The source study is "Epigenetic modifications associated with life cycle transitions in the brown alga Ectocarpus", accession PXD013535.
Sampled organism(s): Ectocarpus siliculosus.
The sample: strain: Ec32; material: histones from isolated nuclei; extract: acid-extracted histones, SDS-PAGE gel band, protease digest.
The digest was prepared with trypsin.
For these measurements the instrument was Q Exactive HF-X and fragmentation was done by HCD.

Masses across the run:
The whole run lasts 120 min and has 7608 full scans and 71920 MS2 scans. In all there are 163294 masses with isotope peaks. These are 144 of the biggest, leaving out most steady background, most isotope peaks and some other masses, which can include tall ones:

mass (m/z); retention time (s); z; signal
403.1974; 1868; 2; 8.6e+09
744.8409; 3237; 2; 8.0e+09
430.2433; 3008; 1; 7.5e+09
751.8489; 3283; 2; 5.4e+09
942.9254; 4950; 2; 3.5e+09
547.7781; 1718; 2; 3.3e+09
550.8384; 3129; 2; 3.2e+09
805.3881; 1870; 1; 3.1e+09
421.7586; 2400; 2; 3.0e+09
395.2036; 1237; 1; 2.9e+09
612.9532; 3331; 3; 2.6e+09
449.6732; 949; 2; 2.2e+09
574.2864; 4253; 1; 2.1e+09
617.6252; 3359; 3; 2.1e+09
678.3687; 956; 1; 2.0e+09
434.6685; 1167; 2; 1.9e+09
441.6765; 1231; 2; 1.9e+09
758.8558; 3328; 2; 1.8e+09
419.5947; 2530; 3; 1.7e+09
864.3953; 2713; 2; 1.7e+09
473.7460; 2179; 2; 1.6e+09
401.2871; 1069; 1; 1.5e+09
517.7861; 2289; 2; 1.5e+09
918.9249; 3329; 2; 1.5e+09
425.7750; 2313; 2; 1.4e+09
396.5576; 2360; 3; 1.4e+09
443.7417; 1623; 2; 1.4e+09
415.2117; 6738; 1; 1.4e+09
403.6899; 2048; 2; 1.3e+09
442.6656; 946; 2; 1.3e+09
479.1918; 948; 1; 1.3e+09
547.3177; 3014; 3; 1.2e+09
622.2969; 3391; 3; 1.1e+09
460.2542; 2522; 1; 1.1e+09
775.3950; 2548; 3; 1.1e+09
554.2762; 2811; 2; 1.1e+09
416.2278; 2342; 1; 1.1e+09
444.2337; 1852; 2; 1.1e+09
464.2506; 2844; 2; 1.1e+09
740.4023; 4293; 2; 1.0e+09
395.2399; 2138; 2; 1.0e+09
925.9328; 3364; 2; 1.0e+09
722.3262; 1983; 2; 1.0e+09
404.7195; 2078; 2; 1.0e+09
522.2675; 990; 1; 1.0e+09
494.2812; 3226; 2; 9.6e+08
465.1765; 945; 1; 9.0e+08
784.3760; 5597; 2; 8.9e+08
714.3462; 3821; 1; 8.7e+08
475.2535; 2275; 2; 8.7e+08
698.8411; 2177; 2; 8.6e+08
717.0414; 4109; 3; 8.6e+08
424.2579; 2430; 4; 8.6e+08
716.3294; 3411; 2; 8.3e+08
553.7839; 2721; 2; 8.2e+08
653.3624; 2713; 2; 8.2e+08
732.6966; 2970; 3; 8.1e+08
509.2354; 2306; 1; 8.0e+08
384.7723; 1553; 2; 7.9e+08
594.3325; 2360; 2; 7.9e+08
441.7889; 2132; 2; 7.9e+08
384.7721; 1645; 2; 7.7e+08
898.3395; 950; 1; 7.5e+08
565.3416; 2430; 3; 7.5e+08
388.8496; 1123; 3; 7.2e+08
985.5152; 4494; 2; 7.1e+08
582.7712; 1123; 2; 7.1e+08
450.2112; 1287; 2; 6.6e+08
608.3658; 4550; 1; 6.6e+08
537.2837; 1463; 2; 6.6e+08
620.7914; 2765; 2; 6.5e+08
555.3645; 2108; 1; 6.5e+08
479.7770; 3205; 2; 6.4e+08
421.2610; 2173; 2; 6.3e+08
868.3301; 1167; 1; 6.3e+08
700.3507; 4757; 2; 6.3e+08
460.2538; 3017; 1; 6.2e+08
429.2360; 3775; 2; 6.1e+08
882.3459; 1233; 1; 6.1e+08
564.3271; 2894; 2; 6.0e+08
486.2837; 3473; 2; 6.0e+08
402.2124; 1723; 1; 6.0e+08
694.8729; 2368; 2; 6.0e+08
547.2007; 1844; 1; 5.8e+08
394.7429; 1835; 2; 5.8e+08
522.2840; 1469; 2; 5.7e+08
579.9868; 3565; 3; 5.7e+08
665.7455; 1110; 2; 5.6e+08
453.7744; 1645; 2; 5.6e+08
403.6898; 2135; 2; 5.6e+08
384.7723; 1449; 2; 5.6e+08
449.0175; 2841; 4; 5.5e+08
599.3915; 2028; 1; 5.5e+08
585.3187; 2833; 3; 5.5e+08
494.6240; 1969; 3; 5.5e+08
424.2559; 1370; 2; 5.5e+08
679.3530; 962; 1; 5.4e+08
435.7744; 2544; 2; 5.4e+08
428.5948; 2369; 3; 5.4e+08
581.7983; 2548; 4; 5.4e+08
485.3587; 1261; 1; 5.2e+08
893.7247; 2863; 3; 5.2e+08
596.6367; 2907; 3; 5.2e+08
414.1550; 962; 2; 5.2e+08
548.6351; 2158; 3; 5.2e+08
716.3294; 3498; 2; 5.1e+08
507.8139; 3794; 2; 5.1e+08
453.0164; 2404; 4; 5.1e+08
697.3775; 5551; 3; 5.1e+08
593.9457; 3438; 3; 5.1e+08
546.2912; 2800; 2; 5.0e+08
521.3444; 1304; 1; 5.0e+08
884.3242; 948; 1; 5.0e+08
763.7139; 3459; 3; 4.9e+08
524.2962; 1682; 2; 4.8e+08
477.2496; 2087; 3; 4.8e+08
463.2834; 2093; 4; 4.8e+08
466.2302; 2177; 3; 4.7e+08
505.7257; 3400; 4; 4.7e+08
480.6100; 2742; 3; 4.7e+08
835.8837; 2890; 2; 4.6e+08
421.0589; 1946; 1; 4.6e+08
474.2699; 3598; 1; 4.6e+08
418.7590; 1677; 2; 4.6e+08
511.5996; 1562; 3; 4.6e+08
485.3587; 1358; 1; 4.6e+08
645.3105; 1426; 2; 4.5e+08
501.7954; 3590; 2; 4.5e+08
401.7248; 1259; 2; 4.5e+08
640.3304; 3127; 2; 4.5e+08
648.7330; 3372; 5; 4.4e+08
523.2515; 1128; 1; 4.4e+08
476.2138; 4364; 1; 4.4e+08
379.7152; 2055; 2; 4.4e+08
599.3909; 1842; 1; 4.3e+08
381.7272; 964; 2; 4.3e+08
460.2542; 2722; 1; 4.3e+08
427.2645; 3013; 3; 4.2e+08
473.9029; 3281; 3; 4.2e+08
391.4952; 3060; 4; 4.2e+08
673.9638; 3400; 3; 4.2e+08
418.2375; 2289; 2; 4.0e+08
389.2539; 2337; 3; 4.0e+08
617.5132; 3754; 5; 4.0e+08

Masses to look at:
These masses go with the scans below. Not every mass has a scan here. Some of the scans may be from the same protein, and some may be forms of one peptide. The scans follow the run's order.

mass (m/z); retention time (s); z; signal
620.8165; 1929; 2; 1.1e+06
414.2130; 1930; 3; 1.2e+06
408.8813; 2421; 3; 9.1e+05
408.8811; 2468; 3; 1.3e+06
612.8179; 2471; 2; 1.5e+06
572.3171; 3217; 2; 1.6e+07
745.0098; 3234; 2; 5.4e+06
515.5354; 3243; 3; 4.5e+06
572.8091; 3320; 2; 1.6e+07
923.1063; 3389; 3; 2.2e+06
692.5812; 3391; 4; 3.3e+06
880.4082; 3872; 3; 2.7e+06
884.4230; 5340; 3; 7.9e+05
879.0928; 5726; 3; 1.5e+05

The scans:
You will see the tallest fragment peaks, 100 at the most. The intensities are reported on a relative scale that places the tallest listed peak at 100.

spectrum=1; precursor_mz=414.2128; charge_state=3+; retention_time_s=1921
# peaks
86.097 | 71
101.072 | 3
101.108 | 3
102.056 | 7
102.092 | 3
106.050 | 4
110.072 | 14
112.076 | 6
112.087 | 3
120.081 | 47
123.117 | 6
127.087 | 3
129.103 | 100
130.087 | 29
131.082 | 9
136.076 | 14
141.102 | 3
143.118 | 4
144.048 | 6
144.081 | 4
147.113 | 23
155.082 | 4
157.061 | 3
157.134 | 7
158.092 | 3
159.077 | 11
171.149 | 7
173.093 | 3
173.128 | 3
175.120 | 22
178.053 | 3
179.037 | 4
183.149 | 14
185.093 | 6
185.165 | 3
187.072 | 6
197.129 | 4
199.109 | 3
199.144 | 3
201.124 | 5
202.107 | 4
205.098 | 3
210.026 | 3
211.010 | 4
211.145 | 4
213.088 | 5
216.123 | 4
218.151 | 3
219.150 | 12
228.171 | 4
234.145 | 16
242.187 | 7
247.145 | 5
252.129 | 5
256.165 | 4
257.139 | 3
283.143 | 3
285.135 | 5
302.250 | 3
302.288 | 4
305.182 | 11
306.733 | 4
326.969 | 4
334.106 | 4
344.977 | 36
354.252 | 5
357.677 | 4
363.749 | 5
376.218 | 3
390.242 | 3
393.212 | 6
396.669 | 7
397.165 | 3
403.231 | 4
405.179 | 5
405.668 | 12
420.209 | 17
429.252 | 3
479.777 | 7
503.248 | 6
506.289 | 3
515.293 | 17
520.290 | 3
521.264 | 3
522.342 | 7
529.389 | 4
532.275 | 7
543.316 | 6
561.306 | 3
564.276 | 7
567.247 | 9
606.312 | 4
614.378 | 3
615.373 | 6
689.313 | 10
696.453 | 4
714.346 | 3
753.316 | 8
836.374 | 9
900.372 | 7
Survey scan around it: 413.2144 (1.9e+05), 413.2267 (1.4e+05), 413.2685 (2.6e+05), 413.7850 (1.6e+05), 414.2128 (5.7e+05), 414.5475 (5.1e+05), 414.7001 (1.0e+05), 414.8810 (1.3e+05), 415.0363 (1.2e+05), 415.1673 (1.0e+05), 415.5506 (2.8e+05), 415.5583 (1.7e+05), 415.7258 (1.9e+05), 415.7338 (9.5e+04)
Peak annotations: 147.113 (y1), 234.145 (y2), 305.182 (y3), 420.209 (y4), 567.247 (y5), 753.316 (y7), 900.372 (y8), 564.276 (y10++), 242.187 (b2), 129.103 (y1-H2O), 130.087 (y1-NH3), 503.248 (y5-CH4SO), 689.313 (y7-CH4SO), 532.275 (y10-CH4SO++), 334.106 (internal GEM[Oxidation]), 86.097 (immonium L/I), 101.108 (immonium K), 102.056 (immonium E), 120.081 (immonium F)
Leading candidate: IKVFGEM[Oxidation]DASK (confidence 99%)
From: Glyceraldehyde-3-phosphate dehydrogenase (Esi_0378_0002, D7FZL5)

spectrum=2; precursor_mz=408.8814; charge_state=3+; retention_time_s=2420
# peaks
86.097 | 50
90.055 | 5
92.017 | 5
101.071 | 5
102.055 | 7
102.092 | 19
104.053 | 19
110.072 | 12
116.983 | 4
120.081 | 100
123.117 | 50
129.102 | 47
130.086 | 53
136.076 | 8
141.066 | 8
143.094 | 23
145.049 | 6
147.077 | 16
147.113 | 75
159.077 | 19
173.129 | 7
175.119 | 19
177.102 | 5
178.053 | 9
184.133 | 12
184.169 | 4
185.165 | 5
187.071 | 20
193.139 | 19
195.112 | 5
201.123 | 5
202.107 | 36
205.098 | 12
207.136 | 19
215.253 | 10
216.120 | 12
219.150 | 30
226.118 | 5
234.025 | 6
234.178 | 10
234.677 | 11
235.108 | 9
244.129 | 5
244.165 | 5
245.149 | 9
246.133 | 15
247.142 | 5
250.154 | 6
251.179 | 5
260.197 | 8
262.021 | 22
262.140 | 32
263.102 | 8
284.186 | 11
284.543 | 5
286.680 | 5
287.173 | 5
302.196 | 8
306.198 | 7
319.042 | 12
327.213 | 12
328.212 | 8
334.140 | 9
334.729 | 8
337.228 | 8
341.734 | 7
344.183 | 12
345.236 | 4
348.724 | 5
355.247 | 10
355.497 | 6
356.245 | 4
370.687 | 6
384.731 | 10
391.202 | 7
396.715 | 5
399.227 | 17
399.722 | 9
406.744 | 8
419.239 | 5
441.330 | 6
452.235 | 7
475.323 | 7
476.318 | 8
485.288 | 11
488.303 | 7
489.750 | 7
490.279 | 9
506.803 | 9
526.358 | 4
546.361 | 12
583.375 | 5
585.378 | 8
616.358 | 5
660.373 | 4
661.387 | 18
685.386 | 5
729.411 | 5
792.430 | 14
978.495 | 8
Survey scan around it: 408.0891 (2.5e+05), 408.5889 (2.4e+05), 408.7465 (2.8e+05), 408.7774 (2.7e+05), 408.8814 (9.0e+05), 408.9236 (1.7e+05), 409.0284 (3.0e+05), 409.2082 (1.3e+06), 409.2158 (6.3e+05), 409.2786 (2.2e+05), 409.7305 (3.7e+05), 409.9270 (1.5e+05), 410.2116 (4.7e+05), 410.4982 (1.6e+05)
Peak annotations: 147.113 (y1), 260.197 (y2), 475.323 (y4), 546.361 (y5), 661.387 (y6), 792.430 (y7), 396.715 (y7++), 978.495 (y9), 489.750 (y9++), 247.142 (b2), 129.102 (y1-H2O), 130.086 (y1-NH3), 452.235 (y8-H2O++), 219.150 (a2), 287.173 (internal ASK), 334.140 (internal FGE), 86.097 (immonium L/I), 102.055 (immonium E), 104.053 (immonium M), 120.081 (immonium F)
Leading candidate: VFGEMDASKIK (confidence 99%)
From: Glyceraldehyde-3-phosphate dehydrogenase (Esi_0378_0002, D7FZL5)

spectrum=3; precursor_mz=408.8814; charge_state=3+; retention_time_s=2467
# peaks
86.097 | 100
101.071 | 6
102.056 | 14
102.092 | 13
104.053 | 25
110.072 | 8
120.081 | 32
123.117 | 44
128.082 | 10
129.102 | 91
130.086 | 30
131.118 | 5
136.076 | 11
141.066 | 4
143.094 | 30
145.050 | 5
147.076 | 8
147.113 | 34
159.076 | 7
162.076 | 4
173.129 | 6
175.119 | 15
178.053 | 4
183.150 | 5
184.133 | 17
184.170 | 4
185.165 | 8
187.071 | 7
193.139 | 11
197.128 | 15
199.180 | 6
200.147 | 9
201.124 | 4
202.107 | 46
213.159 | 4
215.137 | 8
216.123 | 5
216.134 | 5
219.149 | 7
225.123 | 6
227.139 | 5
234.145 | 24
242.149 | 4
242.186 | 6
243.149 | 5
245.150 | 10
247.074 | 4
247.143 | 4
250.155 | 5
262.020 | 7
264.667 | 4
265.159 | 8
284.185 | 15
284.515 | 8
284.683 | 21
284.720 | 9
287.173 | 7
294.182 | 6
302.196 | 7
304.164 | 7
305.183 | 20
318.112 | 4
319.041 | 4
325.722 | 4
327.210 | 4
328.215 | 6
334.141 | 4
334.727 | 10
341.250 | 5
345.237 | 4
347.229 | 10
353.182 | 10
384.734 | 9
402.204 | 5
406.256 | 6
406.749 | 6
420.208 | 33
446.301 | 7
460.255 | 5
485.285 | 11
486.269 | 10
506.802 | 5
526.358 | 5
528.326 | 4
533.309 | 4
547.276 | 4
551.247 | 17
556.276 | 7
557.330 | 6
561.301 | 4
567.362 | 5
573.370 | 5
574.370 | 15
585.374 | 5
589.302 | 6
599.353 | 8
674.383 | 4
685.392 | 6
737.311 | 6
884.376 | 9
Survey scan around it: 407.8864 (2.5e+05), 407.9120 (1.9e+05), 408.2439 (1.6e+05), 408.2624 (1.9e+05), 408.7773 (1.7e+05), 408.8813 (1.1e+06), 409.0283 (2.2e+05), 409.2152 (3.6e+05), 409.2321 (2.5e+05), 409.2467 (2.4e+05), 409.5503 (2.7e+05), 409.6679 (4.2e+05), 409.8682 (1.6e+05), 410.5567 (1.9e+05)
Against scan 1, this peptide measures about 15.99 Da lighter. Shared peaks include that scan's b2, y1, y2, y3 and y4. Moved by the same mass, divided by the ion's charge: that scan's y5 to 551.247, y7 to 737.311, y8 to 884.376, y10++ to 556.276.
Peak annotations: 147.113 (y1), 234.145 (y2), 305.183 (y3), 420.208 (y4), 551.247 (y5), 737.311 (y7), 884.376 (y8), 556.276 (y10++), 242.186 (b2), 341.250 (b3), 674.383 (b6), 129.102 (y1-H2O), 130.086 (y1-NH3), 216.134 (y2-H2O), 287.173 (y3-H2O), 402.204 (y4-H2O), 547.276 (y10-H2O++), 528.326 (b5-NH3), 264.667 (b5-NH3++), 304.164 (internal VFG), 318.112 (internal GEM), 334.141 (internal FGE), 86.097 (immonium L/I), 102.056 (immonium E), 104.053 (immonium M), 120.081 (immonium F)
Leading candidate: IKVFGEMDASK (confidence 99%)
From: Glyceraldehyde-3-phosphate dehydrogenase (Esi_0378_0002, D7FZL5)

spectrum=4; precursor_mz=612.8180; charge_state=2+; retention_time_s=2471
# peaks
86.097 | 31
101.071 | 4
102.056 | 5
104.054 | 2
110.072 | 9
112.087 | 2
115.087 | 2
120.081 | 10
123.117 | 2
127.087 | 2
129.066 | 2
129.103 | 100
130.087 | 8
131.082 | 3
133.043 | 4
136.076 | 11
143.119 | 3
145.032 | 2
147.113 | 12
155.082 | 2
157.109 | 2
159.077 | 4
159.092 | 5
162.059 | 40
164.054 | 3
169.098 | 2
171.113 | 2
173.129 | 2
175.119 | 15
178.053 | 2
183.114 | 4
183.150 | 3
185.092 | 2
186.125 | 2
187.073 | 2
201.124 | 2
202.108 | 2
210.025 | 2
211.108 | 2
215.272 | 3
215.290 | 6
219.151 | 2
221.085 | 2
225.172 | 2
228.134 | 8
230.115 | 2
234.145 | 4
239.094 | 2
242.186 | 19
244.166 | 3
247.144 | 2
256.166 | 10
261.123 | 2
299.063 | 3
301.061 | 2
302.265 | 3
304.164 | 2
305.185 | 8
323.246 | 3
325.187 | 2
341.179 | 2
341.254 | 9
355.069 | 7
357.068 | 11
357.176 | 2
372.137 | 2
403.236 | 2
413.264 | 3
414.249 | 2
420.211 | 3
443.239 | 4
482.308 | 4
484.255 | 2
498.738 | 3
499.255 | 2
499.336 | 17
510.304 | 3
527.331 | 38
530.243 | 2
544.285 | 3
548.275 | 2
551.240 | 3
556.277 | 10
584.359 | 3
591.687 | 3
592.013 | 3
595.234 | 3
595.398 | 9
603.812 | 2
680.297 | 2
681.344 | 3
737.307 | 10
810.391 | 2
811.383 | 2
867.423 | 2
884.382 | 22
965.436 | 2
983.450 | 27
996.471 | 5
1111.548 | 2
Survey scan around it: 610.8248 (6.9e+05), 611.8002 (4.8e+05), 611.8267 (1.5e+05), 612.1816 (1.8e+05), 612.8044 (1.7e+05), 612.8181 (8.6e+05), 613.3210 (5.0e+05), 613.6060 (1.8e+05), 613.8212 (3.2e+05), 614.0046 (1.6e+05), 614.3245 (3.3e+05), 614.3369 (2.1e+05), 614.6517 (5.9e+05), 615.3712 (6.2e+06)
Same neutral mass as scan 3, in a different charge state and at about the same time. Recurring here: scan 3's b3, y1, y2, y3, y4, y7, y8 and y10++.
Peak annotations: 147.113 (y1), 234.145 (y2), 305.185 (y3), 420.211 (y4), 680.297 (y6), 737.307 (y7), 884.382 (y8), 983.450 (y9), 1111.548 (y10), 556.277 (y10++), 242.186 (b2), 341.254 (b3), 129.103 (y1-H2O), 130.087 (y1-NH3), 965.436 (y9-H2O), 323.246 (b3-H2O), 527.331 (b5-H2O), 603.812 (prec-H2O++), 304.164 (internal VFG), 86.097 (immonium L/I), 102.056 (immonium E), 104.054 (immonium M), 120.081 (immonium F)
Leading candidate: IKVFGEMDASK (confidence 99%)
From: Glyceraldehyde-3-phosphate dehydrogenase (Esi_0378_0002, D7FZL5)

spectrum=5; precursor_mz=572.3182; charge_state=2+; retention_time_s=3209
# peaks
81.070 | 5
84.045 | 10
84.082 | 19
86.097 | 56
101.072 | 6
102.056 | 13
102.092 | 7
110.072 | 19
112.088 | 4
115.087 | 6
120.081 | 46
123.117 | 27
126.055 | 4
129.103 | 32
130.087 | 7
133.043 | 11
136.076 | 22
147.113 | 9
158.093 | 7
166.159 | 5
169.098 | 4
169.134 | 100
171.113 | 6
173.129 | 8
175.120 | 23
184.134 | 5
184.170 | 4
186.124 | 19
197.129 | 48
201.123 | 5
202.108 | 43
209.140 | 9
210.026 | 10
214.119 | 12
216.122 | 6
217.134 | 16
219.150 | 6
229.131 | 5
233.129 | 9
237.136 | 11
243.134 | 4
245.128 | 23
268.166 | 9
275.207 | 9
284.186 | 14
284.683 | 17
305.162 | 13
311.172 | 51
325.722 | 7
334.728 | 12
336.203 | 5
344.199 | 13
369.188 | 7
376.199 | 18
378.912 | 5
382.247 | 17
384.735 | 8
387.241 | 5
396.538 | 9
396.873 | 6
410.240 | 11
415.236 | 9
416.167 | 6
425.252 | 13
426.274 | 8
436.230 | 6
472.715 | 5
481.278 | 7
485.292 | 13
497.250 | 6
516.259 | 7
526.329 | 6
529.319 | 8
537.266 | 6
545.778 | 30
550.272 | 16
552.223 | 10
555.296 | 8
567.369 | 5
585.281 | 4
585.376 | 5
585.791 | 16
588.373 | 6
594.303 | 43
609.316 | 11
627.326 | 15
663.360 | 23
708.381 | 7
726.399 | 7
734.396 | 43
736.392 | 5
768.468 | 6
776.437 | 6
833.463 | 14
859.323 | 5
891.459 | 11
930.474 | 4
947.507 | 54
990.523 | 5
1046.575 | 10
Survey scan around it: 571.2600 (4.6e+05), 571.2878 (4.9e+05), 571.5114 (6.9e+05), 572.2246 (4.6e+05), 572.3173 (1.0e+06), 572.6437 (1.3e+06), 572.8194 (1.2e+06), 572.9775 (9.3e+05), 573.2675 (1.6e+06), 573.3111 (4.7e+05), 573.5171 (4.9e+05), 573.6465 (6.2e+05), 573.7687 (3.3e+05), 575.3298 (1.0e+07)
Peak annotations: 175.120 (y1), 436.230 (y4), 550.272 (y5), 663.360 (y6), 734.396 (y7), 833.463 (y8), 947.507 (y9), 1046.575 (y10), 197.129 (b2), 311.172 (b3), 410.240 (b4), 481.278 (b5), 158.093 (y1-NH3), 930.474 (y9-NH3), 169.134 (a2), 382.247 (a4), 86.097 (immonium L/I), 112.088 (immonium R-NH3), 120.081 (immonium F)
Leading candidate: PVNVAINGFGR (confidence 99%)
From: Glyceraldehyde-3-phosphate dehydrogenase (Esi_0378_0002, D7FZL5)
Likely interfering peptide: HVVFGSVVDGMDVVKK (3+, m/z 572.64): 147.113 (y1), 237.136 (b2), 275.207 (y2), 336.203 (b3), 588.373 (y5), 627.326 (b6), 726.399 (b7), 776.437 (y7), 891.459 (y8)

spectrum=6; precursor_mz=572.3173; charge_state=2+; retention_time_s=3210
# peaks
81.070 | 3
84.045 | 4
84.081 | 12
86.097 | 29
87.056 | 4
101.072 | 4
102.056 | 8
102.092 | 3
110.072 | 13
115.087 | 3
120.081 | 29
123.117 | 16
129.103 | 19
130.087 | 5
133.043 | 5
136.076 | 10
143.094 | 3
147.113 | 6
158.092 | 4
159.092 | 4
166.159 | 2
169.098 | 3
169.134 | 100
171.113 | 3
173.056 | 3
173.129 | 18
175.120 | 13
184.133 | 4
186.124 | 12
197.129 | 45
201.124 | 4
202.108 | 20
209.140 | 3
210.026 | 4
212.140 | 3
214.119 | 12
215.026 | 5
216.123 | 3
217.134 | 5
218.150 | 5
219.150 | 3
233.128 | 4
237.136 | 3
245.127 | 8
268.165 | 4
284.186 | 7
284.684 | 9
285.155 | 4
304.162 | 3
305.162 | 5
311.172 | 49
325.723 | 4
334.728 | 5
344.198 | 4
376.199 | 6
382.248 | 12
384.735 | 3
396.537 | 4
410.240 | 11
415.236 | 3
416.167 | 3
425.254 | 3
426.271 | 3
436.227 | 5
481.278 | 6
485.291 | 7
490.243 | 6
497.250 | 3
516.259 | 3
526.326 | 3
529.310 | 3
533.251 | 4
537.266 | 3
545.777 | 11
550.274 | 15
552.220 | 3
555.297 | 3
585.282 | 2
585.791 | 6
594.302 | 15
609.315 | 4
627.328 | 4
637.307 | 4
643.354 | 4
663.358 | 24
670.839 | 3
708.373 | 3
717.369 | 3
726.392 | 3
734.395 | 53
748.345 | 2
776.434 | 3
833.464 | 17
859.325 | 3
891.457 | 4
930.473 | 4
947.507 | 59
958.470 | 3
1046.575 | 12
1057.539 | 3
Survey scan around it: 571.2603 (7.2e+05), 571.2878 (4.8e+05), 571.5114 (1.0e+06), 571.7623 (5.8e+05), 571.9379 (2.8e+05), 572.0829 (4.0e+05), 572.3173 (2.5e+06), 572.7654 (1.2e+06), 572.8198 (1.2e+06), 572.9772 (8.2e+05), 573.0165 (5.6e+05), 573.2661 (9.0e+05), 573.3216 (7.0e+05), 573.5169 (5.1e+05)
The same precursor as scan 5 and at about the same time. Shared peaks include scan 5's y1, y4, y5, y6, y7, y8, y9 and y10.
Peak annotations: 175.120 (y1), 436.227 (y4), 550.274 (y5), 663.358 (y6), 734.395 (y7), 833.464 (y8), 947.507 (y9), 1046.575 (y10), 197.129 (b2), 311.172 (b3), 410.240 (b4), 481.278 (b5), 158.092 (y1-NH3), 533.251 (y5-NH3), 717.369 (y7-NH3), 930.473 (y9-NH3), 169.134 (a2), 382.248 (a4), 171.113 (internal VA), 186.124 (internal VN-CO), 214.119 (internal VN), 285.155 (internal NVA), 86.097 (immonium L/I), 87.056 (immonium N), 120.081 (immonium F)
Leading candidate: PVNVAINGFGR (confidence 99%)
From: Glyceraldehyde-3-phosphate dehydrogenase (Esi_0378_0002, D7FZL5)
Likely interfering peptide: HVVFGSVVDGMDVVKK (3+, m/z 572.64): 147.113 (y1), 237.136 (b2), 627.328 (b6), 726.392 (b7), 776.434 (y7), 891.457 (y8)

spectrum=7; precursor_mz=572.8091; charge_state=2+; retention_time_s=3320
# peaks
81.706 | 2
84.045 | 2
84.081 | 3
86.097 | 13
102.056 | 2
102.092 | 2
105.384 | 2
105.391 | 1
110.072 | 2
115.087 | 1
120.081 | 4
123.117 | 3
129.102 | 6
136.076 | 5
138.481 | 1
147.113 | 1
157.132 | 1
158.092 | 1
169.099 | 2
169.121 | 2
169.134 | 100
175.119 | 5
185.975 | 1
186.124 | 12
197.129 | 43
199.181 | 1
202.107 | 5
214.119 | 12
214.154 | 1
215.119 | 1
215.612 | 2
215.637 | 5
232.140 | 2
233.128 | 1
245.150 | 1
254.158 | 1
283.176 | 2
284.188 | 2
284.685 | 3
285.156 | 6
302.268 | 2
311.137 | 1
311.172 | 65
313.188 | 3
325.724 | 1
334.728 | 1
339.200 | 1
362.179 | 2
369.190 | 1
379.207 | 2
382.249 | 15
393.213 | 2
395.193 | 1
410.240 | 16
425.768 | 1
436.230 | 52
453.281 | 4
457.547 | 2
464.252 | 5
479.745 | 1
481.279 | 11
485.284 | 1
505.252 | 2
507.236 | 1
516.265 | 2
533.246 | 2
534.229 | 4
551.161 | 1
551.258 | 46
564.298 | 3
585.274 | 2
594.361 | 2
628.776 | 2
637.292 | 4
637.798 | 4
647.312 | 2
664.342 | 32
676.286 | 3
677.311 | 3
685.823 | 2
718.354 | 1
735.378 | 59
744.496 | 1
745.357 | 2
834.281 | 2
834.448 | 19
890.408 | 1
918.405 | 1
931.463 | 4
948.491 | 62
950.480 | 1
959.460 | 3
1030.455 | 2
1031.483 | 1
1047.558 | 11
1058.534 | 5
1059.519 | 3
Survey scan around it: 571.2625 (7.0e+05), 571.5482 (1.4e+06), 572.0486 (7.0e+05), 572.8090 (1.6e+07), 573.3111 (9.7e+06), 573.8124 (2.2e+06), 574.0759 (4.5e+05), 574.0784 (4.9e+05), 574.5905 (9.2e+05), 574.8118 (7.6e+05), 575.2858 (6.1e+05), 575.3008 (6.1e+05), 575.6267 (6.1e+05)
Compared with scan 5, the neutral mass is about 0.98 Da heavier. The peaks in common include scan 5's b2, b3, b4, b5, y1 and y4. Shifted by that mass: scan 5's y5 to 551.258, y6 to 664.342, y7 to 735.378, y8 to 834.448, y9 to 948.491.
Peak annotations: 175.119 (y1), 232.140 (y2), 379.207 (y3), 436.230 (y4), 551.258 (y5), 664.342 (y6), 735.378 (y7), 834.448 (y8), 948.491 (y9), 1047.558 (y10), 197.129 (b2), 311.172 (b3), 410.240 (b4), 481.279 (b5), 594.361 (b6), 158.092 (y1-NH3), 362.179 (y3-NH3), 534.229 (y5-NH3), 647.312 (y6-NH3), 718.354 (y7-NH3), 931.463 (y9-NH3), 393.213 (b4-NH3), 464.252 (b5-NH3), 169.134 (a2), 283.176 (a3), 453.281 (a5), 564.298 (prec-NH3++), 186.124 (internal VN-CO), 214.119 (internal VN), 285.156 (internal NVA), 313.188 (internal VNV), 86.097 (immonium L/I), 120.081 (immonium F)
Leading candidate: PVNVAIN[Deamidated]GFGR (confidence 99%)
From: Glyceraldehyde-3-phosphate dehydrogenase (Esi_0378_0002, D7FZL5)

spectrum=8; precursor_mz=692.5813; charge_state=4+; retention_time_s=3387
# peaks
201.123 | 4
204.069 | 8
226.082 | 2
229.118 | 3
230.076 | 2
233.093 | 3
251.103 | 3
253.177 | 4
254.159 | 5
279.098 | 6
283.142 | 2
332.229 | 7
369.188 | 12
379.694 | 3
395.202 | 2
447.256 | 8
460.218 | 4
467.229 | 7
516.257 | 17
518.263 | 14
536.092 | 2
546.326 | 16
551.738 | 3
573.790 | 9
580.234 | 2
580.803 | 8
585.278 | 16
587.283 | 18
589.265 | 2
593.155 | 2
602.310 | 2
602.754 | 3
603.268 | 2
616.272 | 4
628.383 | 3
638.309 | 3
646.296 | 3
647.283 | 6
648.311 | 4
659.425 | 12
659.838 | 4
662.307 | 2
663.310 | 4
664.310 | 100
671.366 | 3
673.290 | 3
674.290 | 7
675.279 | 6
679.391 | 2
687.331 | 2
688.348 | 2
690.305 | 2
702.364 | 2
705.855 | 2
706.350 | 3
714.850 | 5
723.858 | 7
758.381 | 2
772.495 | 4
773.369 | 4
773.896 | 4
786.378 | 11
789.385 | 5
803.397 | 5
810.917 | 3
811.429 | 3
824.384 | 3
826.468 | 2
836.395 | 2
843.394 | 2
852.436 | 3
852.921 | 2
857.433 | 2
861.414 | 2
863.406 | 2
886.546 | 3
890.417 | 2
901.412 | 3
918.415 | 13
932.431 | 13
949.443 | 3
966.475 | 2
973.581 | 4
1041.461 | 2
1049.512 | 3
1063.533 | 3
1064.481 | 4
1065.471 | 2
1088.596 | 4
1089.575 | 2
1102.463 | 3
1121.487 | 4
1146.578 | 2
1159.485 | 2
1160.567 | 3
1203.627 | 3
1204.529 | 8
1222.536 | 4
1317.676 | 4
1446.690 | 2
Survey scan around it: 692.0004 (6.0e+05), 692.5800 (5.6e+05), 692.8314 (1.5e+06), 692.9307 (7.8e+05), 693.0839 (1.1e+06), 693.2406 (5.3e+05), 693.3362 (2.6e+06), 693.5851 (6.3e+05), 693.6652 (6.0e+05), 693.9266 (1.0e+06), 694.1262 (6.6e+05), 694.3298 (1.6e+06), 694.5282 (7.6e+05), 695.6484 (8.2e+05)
Peak annotations: 332.229 (y3), 447.256 (y4), 546.326 (y5), 772.495 (y7), 886.546 (y8), 973.581 (y9), 1088.596 (y10), 1203.627 (y11), 602.310 (y11++), 1317.676 (y12), 1446.690 (y13), 723.858 (y13++), 852.436 (y16++), 279.098 (b2), 616.272 (b5), 673.290 (b6), 786.378 (b7), 949.443 (b8), 1064.481 (b9), 1121.487 (b10), 1222.536 (b11), 714.850 (y13-H2O++), 1204.529 (b11-H2O), 251.103 (a2), 758.381 (a7), 395.202 (internal TVHG)
Leading candidate: YDTVHGIYDGTVENDDSNLIVDGKK (confidence 99%)
From: Glyceraldehyde-3-phosphate dehydrogenase (Esi_0378_0002, D7FZL5)

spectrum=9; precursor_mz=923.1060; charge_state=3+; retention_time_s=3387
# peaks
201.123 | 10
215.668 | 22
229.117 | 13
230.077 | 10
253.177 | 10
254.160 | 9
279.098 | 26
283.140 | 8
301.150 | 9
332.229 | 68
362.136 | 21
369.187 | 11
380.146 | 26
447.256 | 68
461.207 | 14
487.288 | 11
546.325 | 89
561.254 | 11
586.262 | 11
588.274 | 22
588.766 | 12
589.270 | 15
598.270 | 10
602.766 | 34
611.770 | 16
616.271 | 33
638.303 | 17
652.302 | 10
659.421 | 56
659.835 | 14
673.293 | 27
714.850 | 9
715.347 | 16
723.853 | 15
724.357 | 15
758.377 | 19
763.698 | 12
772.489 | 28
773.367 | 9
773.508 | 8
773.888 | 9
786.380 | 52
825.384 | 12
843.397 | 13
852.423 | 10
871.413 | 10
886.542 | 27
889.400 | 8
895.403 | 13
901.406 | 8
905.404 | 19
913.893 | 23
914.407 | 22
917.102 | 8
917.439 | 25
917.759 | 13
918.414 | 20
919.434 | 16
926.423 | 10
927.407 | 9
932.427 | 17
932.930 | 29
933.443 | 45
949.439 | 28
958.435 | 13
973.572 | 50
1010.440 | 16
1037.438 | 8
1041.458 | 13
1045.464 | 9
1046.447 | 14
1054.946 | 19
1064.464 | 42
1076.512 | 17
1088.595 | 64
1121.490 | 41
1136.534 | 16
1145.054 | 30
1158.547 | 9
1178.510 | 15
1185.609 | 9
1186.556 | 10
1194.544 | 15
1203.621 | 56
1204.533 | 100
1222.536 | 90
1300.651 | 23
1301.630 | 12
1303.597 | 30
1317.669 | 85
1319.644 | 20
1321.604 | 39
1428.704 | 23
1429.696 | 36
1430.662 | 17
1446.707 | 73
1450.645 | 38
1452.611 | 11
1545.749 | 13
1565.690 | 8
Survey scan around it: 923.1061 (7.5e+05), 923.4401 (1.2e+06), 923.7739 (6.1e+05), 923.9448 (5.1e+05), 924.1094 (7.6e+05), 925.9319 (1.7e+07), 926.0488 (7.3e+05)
Same neutral mass as scan 8, in a different charge state and at about the same time. The peaks in common include that scan's y8, y9, y10, y11, y12, y13, y13++ and y16++.
Peak annotations: 332.229 (y3), 447.256 (y4), 546.325 (y5), 772.489 (y7), 886.542 (y8), 973.572 (y9), 487.288 (y9++), 1088.595 (y10), 1203.621 (y11), 1317.669 (y12), 1446.707 (y13), 723.853 (y13++), 852.423 (y16++), 1076.512 (y20++), 1145.054 (y21++), 279.098 (b2), 380.146 (b3), 616.271 (b5), 673.293 (b6), 786.380 (b7), 949.439 (b8), 1064.464 (b9), 1121.490 (b10), 561.254 (b10++), 1222.536 (b11), 611.770 (b11++), 1321.604 (b12), 1450.645 (b13), 1054.946 (b19++), 1185.609 (y11-H2O), 1300.651 (y12-NH3), 1428.704 (y13-H2O), 1429.696 (y13-NH3), 714.850 (y13-H2O++), 715.347 (y13-NH3++), 1136.534 (y21-NH3++), 362.136 (b3-H2O), 461.207 (b4-H2O), 598.270 (b5-H2O), 1046.447 (b9-H2O), 1204.533 (b11-H2O), 602.766 (b11-H2O++), 1303.597 (b12-H2O), 652.302 (b12-H2O++), 588.274 (a5), 1194.544 (a11), 917.102 (prec-H2O+++), 917.439 (prec-NH3+++), 201.123 (internal TV), 229.117 (internal VE), 230.077 (internal ND), 301.150 (internal DGK), 724.357 (y13++ isotope)
Leading candidate: YDTVHGIYDGTVENDDSNLIVDGKK (confidence 99%)
From: Glyceraldehyde-3-phosphate dehydrogenase (Esi_0378_0002, D7FZL5)

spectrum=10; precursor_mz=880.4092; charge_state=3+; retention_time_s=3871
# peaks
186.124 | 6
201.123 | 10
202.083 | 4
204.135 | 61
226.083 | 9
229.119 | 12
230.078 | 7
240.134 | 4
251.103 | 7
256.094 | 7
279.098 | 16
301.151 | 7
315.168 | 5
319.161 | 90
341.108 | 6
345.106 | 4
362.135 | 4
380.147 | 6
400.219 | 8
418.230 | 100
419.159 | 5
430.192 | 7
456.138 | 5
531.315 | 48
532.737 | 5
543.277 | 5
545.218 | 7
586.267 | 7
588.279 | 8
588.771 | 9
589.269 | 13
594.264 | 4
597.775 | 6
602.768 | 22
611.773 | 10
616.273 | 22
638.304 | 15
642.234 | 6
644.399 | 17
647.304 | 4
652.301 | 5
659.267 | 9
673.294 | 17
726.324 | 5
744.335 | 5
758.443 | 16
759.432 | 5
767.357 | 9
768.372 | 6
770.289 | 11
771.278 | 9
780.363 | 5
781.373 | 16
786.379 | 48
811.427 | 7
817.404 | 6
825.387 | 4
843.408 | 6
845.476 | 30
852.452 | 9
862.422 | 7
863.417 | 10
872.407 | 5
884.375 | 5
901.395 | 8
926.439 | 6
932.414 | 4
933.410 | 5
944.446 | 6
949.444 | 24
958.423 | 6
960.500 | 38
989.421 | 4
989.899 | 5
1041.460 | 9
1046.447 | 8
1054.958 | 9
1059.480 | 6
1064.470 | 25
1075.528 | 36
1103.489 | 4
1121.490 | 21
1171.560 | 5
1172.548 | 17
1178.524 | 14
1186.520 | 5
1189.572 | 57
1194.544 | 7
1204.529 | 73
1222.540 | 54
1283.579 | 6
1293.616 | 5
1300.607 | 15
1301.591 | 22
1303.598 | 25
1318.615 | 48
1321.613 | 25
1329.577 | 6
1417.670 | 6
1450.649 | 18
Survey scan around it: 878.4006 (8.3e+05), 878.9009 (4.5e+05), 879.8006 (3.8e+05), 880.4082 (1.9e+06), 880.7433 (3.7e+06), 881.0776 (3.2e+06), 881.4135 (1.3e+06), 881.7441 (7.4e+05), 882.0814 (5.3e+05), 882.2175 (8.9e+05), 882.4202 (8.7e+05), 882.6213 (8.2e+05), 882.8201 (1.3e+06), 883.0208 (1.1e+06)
Compared with scan 8, the neutral mass is about 128.09 Da lighter. The peaks in common include scan 8's b2, b5, b6, b7, b8, b9, b10 and b11. Moved by the same mass: scan 8's y3 to 204.135 (y2 here), y4 to 319.161 (y3 here), y5 to 418.230 (y4 here), y7 to 644.399 (y6 here), y8 to 758.443 (y7 here).
Peak annotations: 204.135 (y2), 319.161 (y3), 418.230 (y4), 531.315 (y5), 644.399 (y6), 758.443 (y7), 845.476 (y8), 960.500 (y9), 1075.528 (y10), 1189.572 (y11), 1318.615 (y12), 279.098 (b2), 380.147 (b3), 616.273 (b5), 673.294 (b6), 786.379 (b7), 949.444 (b8), 1064.470 (b9), 532.737 (b9++), 1121.490 (b10), 1222.540 (b11), 611.773 (b11++), 1321.613 (b12), 1450.649 (b13), 1054.958 (b19++), 186.124 (y2-H2O), 301.151 (y3-H2O), 400.219 (y4-H2O), 1171.560 (y11-H2O), 1172.548 (y11-NH3), 1300.607 (y12-H2O), 1301.591 (y12-NH3), 362.135 (b3-H2O), 768.372 (b7-H2O), 1103.489 (b10-H2O), 1204.529 (b11-H2O), 602.768 (b11-H2O++), 1303.598 (b12-H2O), 652.301 (b12-H2O++), 989.899 (b18-NH3++), 251.103 (a2), 588.279 (a5), 1194.544 (a11), 1293.616 (a12), 201.123 (internal TV), 202.083 (internal SN), 229.119 (internal VE), 230.078 (internal ND), 315.168 (internal SNL), 345.106 (internal NDD), 430.192 (internal DSNL)
Leading candidate: YDTVHGIYDGTVENDDSNLIVDGK (confidence 99%)
From: Glyceraldehyde-3-phosphate dehydrogenase (Esi_0378_0002, D7FZL5)

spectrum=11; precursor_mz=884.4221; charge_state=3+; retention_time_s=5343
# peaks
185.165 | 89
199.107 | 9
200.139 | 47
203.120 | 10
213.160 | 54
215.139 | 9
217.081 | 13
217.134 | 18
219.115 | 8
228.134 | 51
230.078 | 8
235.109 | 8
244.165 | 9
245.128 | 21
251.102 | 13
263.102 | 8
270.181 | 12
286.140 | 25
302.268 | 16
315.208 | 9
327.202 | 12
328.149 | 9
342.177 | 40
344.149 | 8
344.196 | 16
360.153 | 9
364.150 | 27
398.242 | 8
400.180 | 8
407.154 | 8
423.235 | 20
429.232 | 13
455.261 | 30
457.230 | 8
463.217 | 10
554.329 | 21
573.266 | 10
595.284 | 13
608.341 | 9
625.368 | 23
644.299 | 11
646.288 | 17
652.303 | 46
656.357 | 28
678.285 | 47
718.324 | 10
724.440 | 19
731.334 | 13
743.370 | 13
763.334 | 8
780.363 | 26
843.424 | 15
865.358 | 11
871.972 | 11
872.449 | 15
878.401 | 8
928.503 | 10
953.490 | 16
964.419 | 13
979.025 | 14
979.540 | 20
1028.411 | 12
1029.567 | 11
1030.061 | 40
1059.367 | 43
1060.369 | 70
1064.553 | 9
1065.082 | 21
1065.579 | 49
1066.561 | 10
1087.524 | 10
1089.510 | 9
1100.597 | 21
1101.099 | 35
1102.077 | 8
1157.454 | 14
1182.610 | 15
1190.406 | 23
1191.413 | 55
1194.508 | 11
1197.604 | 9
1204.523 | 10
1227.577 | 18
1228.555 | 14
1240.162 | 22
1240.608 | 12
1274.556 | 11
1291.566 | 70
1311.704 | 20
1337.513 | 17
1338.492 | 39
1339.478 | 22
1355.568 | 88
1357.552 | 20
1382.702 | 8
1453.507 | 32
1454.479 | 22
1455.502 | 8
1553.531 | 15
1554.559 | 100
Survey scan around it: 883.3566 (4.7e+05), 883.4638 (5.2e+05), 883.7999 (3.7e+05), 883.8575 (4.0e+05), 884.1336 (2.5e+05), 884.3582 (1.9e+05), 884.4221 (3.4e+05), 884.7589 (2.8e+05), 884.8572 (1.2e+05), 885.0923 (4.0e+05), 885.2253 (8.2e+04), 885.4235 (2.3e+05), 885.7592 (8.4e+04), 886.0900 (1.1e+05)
Peak annotations: 718.324 (y5), 865.358 (y6), 1157.454 (y8), 1355.568 (y10), 678.285 (y10++), 964.419 (y15++), 228.134 (b2), 342.177 (b3), 455.261 (b4), 554.329 (b5), 625.368 (b6), 724.440 (b7), 1194.508 (y9-CH4SO), 1291.566 (y10-CH4SO), 646.288 (y10-CH4SO++), 608.341 (b6-NH3), 200.139 (a2), 270.181 (internal VAV), 327.202 (internal NIV), 328.149 (internal PTE), 344.196 (internal PFV), 360.153 (internal DPF), 398.242 (internal NIVA), 400.180 (internal AVND)
Leading candidate: NINIVAVNDPFVPTEYM[Oxidation]NYM[Oxidation]FK (confidence 99%)
From: Glyceraldehyde-3-phosphate dehydrogenase (Esi_0378_0002, D7FZL5)

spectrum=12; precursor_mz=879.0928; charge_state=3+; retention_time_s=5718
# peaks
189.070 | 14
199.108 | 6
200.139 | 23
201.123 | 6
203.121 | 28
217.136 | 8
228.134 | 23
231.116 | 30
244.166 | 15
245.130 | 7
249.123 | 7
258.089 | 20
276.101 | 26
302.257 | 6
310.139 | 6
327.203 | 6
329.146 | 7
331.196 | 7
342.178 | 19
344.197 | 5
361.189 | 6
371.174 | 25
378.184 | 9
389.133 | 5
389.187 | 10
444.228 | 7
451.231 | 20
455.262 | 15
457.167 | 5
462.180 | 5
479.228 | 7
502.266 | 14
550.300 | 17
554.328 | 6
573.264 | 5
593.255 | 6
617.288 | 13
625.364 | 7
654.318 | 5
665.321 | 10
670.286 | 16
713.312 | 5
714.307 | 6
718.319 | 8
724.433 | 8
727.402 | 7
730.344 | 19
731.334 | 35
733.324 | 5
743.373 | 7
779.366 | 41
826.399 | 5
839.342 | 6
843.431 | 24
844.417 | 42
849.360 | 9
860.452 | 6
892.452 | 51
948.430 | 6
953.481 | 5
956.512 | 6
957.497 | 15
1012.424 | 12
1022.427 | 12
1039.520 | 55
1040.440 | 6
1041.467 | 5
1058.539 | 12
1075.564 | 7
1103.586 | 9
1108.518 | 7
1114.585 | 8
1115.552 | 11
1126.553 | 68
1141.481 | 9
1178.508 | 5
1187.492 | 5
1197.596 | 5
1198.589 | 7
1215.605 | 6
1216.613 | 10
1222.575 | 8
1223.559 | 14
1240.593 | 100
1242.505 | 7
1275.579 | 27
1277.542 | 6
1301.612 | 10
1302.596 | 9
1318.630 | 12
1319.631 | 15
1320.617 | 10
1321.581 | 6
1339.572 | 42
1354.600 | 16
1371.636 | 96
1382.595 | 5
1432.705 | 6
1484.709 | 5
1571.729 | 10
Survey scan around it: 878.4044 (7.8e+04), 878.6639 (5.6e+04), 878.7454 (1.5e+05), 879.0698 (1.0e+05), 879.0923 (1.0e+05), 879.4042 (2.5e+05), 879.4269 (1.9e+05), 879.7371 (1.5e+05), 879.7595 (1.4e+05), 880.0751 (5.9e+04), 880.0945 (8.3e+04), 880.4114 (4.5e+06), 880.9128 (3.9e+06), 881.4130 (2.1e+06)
Relative to scan 11, the neutral mass is about 15.99 Da lighter. Shared peaks include that scan's b2, b3, b4, b5, b6, b7 and y5. Shifted by that mass, divided by the ion's charge: scan 11's y6 to 849.360, y10 to 1339.572, y10++ to 670.286.
Peak annotations: 718.319 (y5), 849.360 (y6), 1012.424 (y7), 1242.505 (y9), 1339.572 (y10), 670.286 (y10++), 1041.467 (y17++), 228.134 (b2), 342.178 (b3), 455.262 (b4), 554.328 (b5), 625.364 (b6), 724.433 (b7), 654.318 (y5-CH4SO), 948.430 (y7-CH4SO), 1178.508 (y9-CH4SO), 200.139 (a2)
Leading candidate: NINIVAVNDPFVPTEYMNYM[Oxidation]FK (confidence 85%)
From: Glyceraldehyde-3-phosphate dehydrogenase (Esi_0378_0002, D7FZL5)

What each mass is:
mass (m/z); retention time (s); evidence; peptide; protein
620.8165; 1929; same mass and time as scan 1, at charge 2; IKVFGEM[Oxidation]DASK; Glyceraldehyde-3-phosphate dehydrogenase (D7FZL5)
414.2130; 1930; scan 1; IKVFGEM[Oxidation]DASK; Glyceraldehyde-3-phosphate dehydrogenase (D7FZL5)
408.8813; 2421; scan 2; VFGEMDASKIK; Glyceraldehyde-3-phosphate dehydrogenase (D7FZL5)
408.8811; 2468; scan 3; IKVFGEMDASK; Glyceraldehyde-3-phosphate dehydrogenase (D7FZL5)
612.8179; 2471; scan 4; IKVFGEMDASK; Glyceraldehyde-3-phosphate dehydrogenase (D7FZL5)
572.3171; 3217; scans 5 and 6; PVNVAINGFGR; Glyceraldehyde-3-phosphate dehydrogenase (D7FZL5)
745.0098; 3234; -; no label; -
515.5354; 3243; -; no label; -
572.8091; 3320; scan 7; PVNVAIN[Deamidated]GFGR; Glyceraldehyde-3-phosphate dehydrogenase (D7FZL5)
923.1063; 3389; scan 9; YDTVHGIYDGTVENDDSNLIVDGKK; Glyceraldehyde-3-phosphate dehydrogenase (D7FZL5)
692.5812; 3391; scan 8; YDTVHGIYDGTVENDDSNLIVDGKK; Glyceraldehyde-3-phosphate dehydrogenase (D7FZL5)
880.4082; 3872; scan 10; YDTVHGIYDGTVENDDSNLIVDGK; Glyceraldehyde-3-phosphate dehydrogenase (D7FZL5)
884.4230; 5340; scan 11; NINIVAVNDPFVPTEYM[Oxidation]NYM[Oxidation]FK; Glyceraldehyde-3-phosphate dehydrogenase (D7FZL5)
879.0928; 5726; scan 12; NINIVAVNDPFVPTEYMNYM[Oxidation]FK; Glyceraldehyde-3-phosphate dehydrogenase (D7FZL5)

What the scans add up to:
- Scans 1, 2, 3, 4, 5, 6, 7, 8, 9, 10, 11 and 12: 6 peptides of Glyceraldehyde-3-phosphate dehydrogenase (Esi_0378_0002, D7FZL5). These scans cover residues 2-12 and 26-85 of its 324 residues.